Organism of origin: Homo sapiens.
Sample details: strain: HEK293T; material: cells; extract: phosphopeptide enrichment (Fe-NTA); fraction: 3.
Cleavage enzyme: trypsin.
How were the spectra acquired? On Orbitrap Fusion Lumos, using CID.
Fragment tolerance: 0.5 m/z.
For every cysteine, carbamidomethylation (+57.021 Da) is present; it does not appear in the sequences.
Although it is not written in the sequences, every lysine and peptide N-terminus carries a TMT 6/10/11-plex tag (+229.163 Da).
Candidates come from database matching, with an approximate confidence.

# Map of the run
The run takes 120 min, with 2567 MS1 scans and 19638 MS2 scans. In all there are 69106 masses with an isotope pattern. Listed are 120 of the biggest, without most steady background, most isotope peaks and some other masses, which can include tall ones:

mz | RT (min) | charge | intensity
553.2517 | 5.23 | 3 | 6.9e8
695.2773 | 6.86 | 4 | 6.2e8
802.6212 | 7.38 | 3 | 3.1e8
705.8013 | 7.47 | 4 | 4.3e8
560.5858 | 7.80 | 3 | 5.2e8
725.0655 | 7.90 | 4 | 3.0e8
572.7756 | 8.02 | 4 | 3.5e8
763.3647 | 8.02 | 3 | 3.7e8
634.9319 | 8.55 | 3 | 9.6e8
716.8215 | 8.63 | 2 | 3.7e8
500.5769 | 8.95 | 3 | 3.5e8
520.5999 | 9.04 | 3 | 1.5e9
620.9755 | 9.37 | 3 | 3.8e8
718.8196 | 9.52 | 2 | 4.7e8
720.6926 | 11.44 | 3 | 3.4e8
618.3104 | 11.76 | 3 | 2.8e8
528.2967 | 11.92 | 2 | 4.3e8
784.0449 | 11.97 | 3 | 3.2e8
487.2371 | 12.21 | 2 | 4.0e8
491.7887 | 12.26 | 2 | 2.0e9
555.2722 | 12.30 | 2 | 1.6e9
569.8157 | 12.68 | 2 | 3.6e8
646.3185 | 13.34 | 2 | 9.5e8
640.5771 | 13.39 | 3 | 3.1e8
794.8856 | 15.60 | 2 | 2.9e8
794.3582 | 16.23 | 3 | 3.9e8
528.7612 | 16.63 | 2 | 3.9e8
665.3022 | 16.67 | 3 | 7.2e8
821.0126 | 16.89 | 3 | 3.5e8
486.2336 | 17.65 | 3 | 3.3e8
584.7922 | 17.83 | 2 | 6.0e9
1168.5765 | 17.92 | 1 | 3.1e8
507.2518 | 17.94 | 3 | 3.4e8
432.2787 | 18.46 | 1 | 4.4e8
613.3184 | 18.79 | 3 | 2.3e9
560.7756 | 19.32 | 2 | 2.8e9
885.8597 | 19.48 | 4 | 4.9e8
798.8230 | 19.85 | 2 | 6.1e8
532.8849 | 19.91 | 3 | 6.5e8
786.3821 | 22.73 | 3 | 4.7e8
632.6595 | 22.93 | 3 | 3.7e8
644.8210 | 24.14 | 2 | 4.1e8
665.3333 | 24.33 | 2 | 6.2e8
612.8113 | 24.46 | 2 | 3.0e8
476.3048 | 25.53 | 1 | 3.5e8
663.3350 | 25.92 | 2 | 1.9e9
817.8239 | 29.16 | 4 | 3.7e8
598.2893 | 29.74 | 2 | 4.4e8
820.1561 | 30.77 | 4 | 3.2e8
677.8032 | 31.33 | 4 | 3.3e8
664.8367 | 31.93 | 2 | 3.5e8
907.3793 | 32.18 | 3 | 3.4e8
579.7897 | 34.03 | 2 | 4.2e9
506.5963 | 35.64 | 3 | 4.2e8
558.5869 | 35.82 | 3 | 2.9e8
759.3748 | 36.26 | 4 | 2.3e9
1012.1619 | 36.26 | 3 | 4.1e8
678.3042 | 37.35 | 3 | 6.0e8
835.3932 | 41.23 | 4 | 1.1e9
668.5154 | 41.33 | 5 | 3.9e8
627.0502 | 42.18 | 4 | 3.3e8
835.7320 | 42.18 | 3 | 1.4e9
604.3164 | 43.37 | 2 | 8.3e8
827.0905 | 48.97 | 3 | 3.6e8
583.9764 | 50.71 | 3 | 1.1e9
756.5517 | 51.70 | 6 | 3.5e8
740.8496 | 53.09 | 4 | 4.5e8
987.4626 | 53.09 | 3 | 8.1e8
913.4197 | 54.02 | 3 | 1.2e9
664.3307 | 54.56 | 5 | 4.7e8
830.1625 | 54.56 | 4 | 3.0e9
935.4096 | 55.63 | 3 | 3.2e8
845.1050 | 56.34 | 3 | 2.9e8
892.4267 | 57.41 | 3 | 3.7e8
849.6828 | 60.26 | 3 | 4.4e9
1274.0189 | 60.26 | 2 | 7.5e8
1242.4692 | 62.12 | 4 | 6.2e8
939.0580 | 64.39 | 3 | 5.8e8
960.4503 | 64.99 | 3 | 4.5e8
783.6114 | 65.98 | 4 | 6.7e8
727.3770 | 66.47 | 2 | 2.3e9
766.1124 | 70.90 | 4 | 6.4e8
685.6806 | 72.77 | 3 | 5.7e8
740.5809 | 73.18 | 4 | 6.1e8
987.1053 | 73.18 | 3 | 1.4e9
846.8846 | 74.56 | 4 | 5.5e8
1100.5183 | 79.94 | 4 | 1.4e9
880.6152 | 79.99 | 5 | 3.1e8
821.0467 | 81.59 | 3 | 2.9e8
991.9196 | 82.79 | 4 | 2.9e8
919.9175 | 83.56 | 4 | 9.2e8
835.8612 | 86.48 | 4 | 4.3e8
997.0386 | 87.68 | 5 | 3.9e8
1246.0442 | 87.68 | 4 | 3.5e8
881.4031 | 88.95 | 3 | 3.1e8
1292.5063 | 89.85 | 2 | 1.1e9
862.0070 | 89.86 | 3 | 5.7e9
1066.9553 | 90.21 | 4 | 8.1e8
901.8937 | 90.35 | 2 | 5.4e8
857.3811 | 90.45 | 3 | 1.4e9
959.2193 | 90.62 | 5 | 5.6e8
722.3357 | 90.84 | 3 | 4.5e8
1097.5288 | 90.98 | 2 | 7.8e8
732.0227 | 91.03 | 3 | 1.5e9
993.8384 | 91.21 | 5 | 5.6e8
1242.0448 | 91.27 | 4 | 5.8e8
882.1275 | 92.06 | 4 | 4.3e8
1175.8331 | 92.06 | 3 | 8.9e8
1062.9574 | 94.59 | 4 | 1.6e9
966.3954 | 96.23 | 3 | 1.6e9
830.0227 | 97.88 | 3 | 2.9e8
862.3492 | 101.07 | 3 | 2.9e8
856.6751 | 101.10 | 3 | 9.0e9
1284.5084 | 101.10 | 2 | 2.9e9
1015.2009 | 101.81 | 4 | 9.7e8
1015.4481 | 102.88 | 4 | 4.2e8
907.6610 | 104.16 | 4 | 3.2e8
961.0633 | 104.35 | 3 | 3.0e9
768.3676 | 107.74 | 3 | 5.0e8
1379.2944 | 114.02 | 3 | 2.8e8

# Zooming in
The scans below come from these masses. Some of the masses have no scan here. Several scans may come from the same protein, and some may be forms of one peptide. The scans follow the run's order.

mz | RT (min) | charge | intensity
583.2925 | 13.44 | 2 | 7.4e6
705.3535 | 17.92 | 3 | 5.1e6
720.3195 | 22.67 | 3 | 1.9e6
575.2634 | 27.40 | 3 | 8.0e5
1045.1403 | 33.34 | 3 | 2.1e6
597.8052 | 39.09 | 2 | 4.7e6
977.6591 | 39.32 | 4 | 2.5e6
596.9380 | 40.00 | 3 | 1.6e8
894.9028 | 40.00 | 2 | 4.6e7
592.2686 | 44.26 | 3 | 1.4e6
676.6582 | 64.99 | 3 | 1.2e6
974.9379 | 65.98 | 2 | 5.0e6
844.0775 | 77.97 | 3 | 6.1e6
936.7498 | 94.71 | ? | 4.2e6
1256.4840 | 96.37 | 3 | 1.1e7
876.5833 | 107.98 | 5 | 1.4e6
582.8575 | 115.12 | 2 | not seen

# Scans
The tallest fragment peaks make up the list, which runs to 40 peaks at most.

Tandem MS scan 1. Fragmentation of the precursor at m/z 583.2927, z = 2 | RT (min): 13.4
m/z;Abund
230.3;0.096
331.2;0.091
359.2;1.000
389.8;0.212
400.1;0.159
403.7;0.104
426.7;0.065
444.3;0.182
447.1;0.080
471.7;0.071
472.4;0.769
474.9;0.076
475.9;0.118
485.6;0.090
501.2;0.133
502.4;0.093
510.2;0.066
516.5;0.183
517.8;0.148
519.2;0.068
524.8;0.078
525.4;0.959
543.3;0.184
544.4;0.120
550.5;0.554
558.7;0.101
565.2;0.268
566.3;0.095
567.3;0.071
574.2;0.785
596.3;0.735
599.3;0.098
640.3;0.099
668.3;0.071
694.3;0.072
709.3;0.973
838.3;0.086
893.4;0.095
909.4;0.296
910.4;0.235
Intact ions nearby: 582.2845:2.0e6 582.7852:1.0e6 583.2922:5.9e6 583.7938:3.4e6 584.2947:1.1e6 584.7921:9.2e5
Fragment assignments:
y3 or b1	359.2
y7-H3PO4 or b5-H3PO4	709.3
parent-H2O^2+	574.2
b2	472.4
y6-H3PO4	596.3
a2	444.3
b4	640.3
b7-H3PO4	893.4
a1	331.2
y6	694.3
Top candidate: EIPAS(ph)PSR
Assignment confidence: leaning, 80%
Other candidates: EIPASPS(ph)R - doubtful, 20%
From: G2 and S phase-expressed protein 1 (GTSE1, Q9NYZ3)

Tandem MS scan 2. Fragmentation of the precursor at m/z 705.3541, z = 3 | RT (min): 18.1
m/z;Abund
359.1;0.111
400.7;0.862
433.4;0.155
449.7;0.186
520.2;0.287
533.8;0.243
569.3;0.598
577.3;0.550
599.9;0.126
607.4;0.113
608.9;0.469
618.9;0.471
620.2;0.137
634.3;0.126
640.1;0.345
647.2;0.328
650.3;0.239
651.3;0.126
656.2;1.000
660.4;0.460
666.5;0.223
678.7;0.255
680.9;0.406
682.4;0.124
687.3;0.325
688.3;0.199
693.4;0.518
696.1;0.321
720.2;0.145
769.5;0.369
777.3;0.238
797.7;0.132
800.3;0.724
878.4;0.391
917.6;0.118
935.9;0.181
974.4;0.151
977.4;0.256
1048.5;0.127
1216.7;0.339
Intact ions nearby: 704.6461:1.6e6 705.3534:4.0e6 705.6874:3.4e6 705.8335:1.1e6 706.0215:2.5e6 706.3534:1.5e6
Fragment assignments:
b11-H3PO4^2+	656.2
b5-H3PO4^2+	400.7
b5-H3PO4	800.3
b8^2+	569.3
y4	577.3
b9^2+	618.9
y11^2+	608.9
b10-H2O^2+	660.4
y7	878.4
b12^2+	769.5
y11	1216.7
y3	520.2
y8 or b6-H2O	977.4
b7^2+	533.8
y12-H3PO4^2+	650.3
y6	777.3
b5^2+	449.7
y2	433.4
b12-H3PO4^2+	720.2
b10-H3PO4^2+	620.2
b13^2+	797.7
y9	1048.5
y11-H2O^2+ or y15^3+	599.9
y1-NH3 or b4^2+	359.1
Top candidate: SERDT(ph)PAAVTAEGSGK
Assignment confidence: fairly confident, 95%
Other candidates: none found
From: Zinc finger homeobox protein 4 (ZFHX4, Q86UP3)

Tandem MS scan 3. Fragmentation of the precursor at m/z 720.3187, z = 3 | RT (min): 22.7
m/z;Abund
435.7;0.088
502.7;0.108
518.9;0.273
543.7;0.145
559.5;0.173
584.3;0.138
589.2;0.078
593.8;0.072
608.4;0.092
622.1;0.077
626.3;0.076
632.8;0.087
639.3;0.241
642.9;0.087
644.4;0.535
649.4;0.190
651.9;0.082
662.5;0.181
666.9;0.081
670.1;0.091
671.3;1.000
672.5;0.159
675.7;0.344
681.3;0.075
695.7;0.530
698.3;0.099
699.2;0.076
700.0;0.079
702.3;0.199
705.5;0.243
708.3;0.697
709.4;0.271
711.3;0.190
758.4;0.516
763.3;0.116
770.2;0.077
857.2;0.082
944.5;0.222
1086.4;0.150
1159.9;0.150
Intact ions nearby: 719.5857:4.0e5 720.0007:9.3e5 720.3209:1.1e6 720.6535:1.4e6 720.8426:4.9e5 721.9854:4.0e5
Fragment assignments:
b4	644.4
b11^2+	695.7
y14^2+	758.4
y9	944.5
b9-H3PO4^2+	559.5
b9^2+	608.4
b10-H2O^2+	642.9
y8	857.2
b10^2+	651.9
y7	770.2
b4-H2O	626.3
Top candidate: EPSTPPS(ph)PISSSSSSCSR
Assignment confidence: fairly confident, 85%
Other candidates: none found
From: Transcription factor GATA-6 (GATA6, Q92908)

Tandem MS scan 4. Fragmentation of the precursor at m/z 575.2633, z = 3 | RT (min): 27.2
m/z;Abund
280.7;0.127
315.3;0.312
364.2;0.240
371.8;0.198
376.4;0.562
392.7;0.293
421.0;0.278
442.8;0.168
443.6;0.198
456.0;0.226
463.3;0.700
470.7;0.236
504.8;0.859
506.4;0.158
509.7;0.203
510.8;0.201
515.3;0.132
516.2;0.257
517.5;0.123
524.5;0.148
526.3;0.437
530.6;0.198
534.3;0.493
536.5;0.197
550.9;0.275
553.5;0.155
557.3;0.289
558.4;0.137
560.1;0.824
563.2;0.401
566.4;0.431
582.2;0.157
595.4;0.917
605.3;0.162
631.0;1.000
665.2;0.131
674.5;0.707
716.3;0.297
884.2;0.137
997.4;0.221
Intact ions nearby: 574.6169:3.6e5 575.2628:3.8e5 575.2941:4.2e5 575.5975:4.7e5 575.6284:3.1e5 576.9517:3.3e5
Fragment assignments: none made
Top candidate: not identified

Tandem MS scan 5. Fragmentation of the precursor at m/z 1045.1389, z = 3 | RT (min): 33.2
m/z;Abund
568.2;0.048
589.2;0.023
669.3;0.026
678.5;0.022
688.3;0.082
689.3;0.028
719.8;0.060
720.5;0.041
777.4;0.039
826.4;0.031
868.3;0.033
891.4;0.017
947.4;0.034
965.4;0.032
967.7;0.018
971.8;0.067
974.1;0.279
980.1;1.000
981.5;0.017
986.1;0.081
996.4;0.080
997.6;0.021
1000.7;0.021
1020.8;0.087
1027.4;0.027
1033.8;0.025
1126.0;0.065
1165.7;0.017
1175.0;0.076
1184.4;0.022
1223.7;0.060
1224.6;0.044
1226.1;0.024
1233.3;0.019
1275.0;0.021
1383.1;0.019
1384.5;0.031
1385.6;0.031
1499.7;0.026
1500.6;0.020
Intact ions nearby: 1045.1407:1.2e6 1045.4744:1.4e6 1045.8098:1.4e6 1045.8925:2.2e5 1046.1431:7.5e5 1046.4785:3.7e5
Fragment assignments:
b5	688.3
b14-NH3^2+	996.4
y18-H3PO4^2+	1126.0
y19^2+	1223.7
y5	568.2
y8	868.3
b12-H3PO4^2+	826.4
y12 isotope	1385.6
y12	1384.5
b5 isotope	689.3
y13	1499.7
y6	669.3
b4	589.2
b18-H3PO4^2+	1184.4
b10-H3PO4^2+	678.5
y13 isotope	1500.6
Top candidate: SASNVPSGKS(ph)T(ph)DEEEEAQTPQAPR
Assignment confidence: doubtful, 30%
Other candidates: SASNVPS(ph)GKST(ph)DEEEEAQTPQAPR - doubtful, 30%; SASNVPS(ph)GKS(ph)TDEEEEAQTPQAPR - doubtful, 25%
From: REST corepressor 3 (RCOR3, Q9P2K3)

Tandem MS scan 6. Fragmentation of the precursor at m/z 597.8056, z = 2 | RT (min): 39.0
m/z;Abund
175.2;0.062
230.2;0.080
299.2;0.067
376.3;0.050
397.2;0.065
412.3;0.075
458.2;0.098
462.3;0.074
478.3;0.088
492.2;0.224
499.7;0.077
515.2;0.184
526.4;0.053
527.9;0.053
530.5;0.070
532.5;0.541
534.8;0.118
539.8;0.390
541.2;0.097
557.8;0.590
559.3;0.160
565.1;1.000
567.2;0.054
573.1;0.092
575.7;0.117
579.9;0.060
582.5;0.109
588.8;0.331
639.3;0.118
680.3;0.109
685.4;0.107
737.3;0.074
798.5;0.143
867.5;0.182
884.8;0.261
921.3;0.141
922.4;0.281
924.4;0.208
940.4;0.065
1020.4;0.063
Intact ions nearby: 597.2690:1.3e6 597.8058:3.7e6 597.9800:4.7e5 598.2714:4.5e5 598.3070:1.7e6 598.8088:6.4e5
Fragment assignments:
parent-H2O^2+	588.8
b8-H3PO4	922.4
b2-H2O	492.2
y5	515.2
y8	798.5
b5-H3PO4	639.3
b4	680.3
b4-H3PO4	582.5
y7	685.4
y4	458.2
b2-H3PO4	412.3
b5	737.3
b1	397.2
b8	1020.4
y1	175.2
b3	567.2
Top candidate: S(ph)LGLGPGER
Assignment confidence: confident, 99%
Other candidates: none found
From: S1 RNA-binding domain-containing protein 1 (SRBD1, Q8N5C6)

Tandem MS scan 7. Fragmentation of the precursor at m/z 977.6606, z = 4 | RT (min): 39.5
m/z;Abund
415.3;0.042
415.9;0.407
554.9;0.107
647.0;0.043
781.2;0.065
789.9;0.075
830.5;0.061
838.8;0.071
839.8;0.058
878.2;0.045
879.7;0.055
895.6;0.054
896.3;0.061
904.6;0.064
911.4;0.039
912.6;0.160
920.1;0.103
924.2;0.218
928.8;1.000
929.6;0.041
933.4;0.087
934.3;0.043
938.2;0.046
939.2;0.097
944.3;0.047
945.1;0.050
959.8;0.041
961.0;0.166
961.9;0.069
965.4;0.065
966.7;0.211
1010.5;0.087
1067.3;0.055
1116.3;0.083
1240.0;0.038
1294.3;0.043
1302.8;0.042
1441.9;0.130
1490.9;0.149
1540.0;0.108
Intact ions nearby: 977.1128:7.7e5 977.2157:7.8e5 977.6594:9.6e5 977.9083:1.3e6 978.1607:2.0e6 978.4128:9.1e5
Fragment assignments:
y3^2+	415.9
b24-H3PO4^2+	1490.9
b24^2+	1540.0
y5^2+	554.9
b17^2+	1116.3
y10-H3PO4^2+	789.9
b7-H3PO4	965.4
b5	781.2
y3	830.5
b17-H3PO4^2+	1067.3
b15-H3PO4^2+	944.3
y19-H3PO4^3+	878.2
y7-H3PO4^2+	647.0
Top candidate: HNQGDS(ph)DDDVEETHPMDGNDS(ph)DYDPKK
Assignment confidence: tentative, 50%
Other candidates: HNQGDSDDDVEET(ph)HPMDGNDS(ph)DYDPKK - doubtful, 35%
From: REST corepressor 3 (RCOR3, Q9P2K3)

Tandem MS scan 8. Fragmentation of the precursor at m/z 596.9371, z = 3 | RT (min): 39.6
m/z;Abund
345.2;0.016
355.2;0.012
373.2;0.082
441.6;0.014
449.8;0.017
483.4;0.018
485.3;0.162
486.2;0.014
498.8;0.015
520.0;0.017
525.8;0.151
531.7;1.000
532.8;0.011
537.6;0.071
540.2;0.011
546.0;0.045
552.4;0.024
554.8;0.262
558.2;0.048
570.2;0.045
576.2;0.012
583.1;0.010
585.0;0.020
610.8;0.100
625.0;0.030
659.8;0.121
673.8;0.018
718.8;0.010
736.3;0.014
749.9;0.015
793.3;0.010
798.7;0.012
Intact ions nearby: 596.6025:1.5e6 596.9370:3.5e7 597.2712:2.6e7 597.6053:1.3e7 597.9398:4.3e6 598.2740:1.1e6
Fragment assignments:
y9-H3PO4^2+	554.8
b3-H3PO4	485.3
b9-H3PO4^2+	659.8
y3	373.2
b3-H3PO4 isotope	486.2
Top candidate: DAS(ph)PINRWS(ph)PTR
Assignment confidence: confident, 99%
Other candidates: none found
From: Serine/threonine-protein kinase PRP4 homolog (PRP4K, Q13523)

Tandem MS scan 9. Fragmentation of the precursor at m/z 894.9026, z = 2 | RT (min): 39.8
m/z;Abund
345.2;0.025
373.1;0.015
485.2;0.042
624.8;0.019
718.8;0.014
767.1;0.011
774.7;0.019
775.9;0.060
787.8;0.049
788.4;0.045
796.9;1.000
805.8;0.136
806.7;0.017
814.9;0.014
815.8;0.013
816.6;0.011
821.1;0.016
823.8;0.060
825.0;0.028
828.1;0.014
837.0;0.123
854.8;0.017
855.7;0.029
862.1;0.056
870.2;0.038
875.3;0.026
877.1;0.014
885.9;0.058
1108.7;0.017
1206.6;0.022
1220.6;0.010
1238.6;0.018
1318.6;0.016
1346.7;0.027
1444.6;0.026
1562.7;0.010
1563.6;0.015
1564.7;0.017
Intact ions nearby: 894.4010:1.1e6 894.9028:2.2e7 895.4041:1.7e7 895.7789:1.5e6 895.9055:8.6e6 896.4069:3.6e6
Fragment assignments:
parent-H2O^2+	885.9
b3-H3PO4	485.2
y11-H3PO4	1346.7
y11	1444.6
b1	345.2
y9	1206.6
y9-H3PO4	1108.7
b9-H3PO4	1318.6
Top candidate: DAS(ph)PINRWS(ph)PTR
Assignment confidence: fairly confident, 85%
Other candidates: DAS(ph)PINRWSPT(ph)R - doubtful, 5%
From: Serine/threonine-protein kinase PRP4 homolog (PRP4K, Q13523)

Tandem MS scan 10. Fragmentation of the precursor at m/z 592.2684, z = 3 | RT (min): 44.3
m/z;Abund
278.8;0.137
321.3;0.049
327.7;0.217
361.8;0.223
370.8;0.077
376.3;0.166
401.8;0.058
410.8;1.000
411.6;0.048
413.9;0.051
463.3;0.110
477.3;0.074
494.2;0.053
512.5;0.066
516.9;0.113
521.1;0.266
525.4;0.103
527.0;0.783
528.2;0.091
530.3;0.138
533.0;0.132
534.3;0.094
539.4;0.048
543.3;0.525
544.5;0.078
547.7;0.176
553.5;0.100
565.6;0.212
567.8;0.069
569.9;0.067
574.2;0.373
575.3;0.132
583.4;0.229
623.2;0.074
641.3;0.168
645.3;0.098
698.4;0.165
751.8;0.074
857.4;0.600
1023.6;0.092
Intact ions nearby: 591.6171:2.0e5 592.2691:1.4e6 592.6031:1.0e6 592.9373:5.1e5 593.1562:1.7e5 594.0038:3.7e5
Fragment assignments:
b5-H3PO4^2+	410.8
y7	857.4
b8-H3PO4^2+	574.2
b7^2+	565.6
b4^2+	376.3
y4	530.3
b3-H3PO4^2+	278.8
b7-H3PO4^2+	516.9
y5	645.3
y9-H3PO4	1023.6
b8^2+	623.2
b11-H3PO4^2+	751.8
Top candidate: TRS(ph)PS(ph)PDDILER
Assignment confidence: leaning, 80%
Other candidates: T(ph)RSPS(ph)PDDILER - doubtful, 10%
From: Serine/threonine-protein kinase PRP4 homolog (PRP4K, Q13523)

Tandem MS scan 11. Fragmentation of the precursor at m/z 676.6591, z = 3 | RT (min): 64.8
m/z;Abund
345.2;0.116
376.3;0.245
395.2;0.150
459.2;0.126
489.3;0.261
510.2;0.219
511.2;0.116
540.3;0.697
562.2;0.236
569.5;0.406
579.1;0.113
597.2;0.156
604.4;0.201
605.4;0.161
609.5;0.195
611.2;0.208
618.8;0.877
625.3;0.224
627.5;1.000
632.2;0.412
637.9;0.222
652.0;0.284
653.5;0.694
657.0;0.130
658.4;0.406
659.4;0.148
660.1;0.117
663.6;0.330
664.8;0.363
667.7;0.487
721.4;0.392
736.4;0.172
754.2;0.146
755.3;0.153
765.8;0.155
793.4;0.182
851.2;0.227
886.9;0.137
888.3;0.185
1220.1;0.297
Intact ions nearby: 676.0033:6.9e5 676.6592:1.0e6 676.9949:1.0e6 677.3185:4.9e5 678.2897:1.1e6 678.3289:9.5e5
Fragment assignments: none made
Top candidate: none found

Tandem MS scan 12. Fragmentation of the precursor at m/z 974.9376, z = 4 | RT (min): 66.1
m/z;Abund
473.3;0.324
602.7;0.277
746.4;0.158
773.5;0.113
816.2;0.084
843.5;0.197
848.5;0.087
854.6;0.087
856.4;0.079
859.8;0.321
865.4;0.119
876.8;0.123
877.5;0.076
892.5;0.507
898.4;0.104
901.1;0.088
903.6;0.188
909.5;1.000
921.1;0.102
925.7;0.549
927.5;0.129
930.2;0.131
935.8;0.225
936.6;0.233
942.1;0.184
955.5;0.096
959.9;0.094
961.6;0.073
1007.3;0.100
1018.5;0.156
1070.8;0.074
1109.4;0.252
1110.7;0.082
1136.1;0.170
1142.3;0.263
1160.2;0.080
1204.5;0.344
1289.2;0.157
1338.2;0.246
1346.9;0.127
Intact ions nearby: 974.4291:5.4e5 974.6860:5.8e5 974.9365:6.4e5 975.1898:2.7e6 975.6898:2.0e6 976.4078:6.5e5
Fragment assignments:
y9	1204.5
y2	473.3
b27^3+ or b28-H3PO4^3+	1142.3
b20-H2O^2+	1338.2
b11-H3PO4^2+	843.5
y5	746.4
b21-H3PO4^2+ or b20^2+	1346.9
b5	865.4
b9^2+	773.5
y6	877.5
b16-H3PO4^2+	1070.8
Top candidate: EYEVDHEGKAS(ph)PVGSDSS(ph)SIPDDMGSEPK
Assignment confidence: doubtful, 25%
Other candidates: EYEVDHEGKAS(ph)PVGSDS(ph)SSIPDDMGSEPK - doubtful, 20%; EYEVDHEGKAS(ph)PVGS(ph)DSSSIPDDMGSEPK - doubtful, 20%; EYEVDHEGKAS(ph)PVGSDSSS(ph)IPDDMGSEPK - doubtful, 20%
From: Zinc finger homeobox protein 4 (ZFHX4, Q86UP3), if the peptide is right

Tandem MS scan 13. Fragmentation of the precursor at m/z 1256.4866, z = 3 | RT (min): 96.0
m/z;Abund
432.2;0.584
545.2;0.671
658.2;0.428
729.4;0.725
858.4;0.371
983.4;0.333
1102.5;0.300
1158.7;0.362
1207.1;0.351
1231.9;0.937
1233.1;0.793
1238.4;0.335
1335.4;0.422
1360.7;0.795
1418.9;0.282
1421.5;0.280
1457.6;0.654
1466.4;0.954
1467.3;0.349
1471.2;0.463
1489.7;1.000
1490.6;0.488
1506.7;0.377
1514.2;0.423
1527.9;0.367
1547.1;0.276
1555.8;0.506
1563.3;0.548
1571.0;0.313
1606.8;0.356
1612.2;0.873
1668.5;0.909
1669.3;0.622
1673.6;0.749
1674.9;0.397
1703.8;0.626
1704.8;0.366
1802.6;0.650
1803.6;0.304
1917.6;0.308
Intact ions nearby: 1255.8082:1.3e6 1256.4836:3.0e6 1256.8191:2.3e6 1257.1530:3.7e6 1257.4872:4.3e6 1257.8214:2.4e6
Fragment assignments:
y12	1489.7
b25^2+	1668.5
b24^2+	1612.2
y11	1360.7
b11	1673.6
y6	729.4
y4	545.2
b12	1802.6
y14	1703.8
y3	432.2
b24-H3PO4^2+	1563.3
b23^2+	1555.8
y12 isotope	1490.6
b22-H3PO4^2+	1471.2
y5	658.2
b23-H3PO4^2+	1506.7
y7	858.4
y14 isotope	1704.8
y26-H3PO4^2+	1606.8
y16^2+	983.4
b13	1917.6
b12 isotope	1803.6
y9	1102.5
Top candidate: VEQES(ph)S(ph)S(ph)DDNLEDFDVEEEDEEALIEQR
Assignment confidence: leaning, 80%
Other candidates: none found
From: Serine/threonine-protein kinase PRP4 homolog (PRP4K, Q13523), if the peptide is right

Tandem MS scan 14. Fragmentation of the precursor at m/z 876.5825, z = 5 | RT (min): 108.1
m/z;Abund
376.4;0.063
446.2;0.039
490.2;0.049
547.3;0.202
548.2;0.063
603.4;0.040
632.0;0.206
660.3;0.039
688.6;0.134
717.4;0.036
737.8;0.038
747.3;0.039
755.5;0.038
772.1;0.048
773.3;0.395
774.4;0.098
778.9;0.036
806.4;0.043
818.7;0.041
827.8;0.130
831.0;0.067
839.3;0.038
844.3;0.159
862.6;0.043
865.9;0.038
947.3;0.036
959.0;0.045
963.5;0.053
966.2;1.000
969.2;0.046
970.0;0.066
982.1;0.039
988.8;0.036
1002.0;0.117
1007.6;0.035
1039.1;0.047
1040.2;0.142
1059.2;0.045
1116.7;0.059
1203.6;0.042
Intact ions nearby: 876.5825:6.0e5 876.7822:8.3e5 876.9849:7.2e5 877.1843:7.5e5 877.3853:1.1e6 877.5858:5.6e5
Fragment assignments:
b5	773.3
y10^2+	632.0
y3	547.3
y6-H2O	844.3
y11^2+	688.6
b5 isotope	774.4
y3 isotope	548.2
y1	376.4
y7	963.5
y2	490.2
y6	862.6
y9^2+	603.4
y4	660.3
b2	446.2
y5	747.3
Top candidate: SEPTEPGDEDEEDAYS(ph)NELDDEEVLGELTDSIGNK
Assignment confidence: leaning, 65%
Other candidates: SEPTEPGDEDEEDAY(ph)SNELDDEEVLGELTDSIGNK - doubtful, 15%; SEPT(ph)EPGDEDEEDAYSNELDDEEVLGELTDSIGNK - doubtful, 5%
From: Zinc finger homeobox protein 4 (ZFHX4, Q86UP3)

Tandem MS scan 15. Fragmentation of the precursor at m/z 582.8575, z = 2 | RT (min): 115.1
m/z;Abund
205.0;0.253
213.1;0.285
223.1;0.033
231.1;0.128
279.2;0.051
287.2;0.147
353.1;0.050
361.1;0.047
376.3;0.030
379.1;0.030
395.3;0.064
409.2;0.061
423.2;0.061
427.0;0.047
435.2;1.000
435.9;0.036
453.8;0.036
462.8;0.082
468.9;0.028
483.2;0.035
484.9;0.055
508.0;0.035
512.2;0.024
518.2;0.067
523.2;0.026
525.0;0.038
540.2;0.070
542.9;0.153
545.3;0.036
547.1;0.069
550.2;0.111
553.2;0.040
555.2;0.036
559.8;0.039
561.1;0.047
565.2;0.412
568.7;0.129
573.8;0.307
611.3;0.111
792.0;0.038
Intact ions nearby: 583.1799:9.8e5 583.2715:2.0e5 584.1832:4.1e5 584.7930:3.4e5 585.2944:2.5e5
Fragment assignments: none made
Top candidate: unknown

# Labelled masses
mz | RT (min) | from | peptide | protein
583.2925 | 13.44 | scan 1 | EIPAS(ph)PSR (site uncertain) | GTSE1
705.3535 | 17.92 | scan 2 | SERDT(ph)PAAVTAEGSGK | ZFHX4
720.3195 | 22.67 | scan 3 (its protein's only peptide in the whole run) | EPSTPPS(ph)PISSSSSSCSR | GATA6 (rests on one peptide)
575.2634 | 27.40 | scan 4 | no label | -
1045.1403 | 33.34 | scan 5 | SASNVPSGKS(ph)T(ph)DEEEEAQTPQAPR (site uncertain) | RCOR3
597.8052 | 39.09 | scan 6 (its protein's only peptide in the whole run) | S(ph)LGLGPGER | SRBD1 (rests on one peptide)
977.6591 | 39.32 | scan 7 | HNQGDS(ph)DDDVEETHPMDGNDS(ph)DYDPKK (site uncertain) | RCOR3
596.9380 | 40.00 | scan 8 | DAS(ph)PINRWS(ph)PTR | PRP4K
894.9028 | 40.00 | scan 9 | DAS(ph)PINRWS(ph)PTR (site uncertain) | PRP4K
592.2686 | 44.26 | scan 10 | TRS(ph)PS(ph)PDDILER (site uncertain) | PRP4K
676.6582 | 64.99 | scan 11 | no label | -
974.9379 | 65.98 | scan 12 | EYEVDHEGKAS(ph)PVGSDSS(ph)SIPDDMGSEPK (only a guess) | ZFHX4, if the peptide is right
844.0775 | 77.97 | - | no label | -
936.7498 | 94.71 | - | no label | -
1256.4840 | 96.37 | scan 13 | VEQES(ph)S(ph)S(ph)DDNLEDFDVEEEDEEALIEQR (uncertain) | PRP4K, if the peptide is right
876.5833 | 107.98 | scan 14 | SEPTEPGDEDEEDAYS(ph)NELDDEEVLGELTDSIGNK (site uncertain) | ZFHX4
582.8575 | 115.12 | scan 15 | no label | -

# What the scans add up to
- Scans 2 and 14: 2 peptides of Zinc finger homeobox protein 4 (ZFHX4, Q86UP3). These scans cover residues 464-498 and 1259-1274 of its 3567 residues. Scan 12 may belong here too.
- Scans 5 and 7: 2 peptides of REST corepressor 3 (RCOR3, Q9P2K3). These scans cover residues 151-177 and 366-389 of its 495 residues.
- Scans 8, 9 and 10: 2 peptides of Serine/threonine-protein kinase PRP4 homolog (PRP4K, Q13523). These scans cover residues 429-440 and 576-587 of its 1007 residues. Scan 13 may belong here too.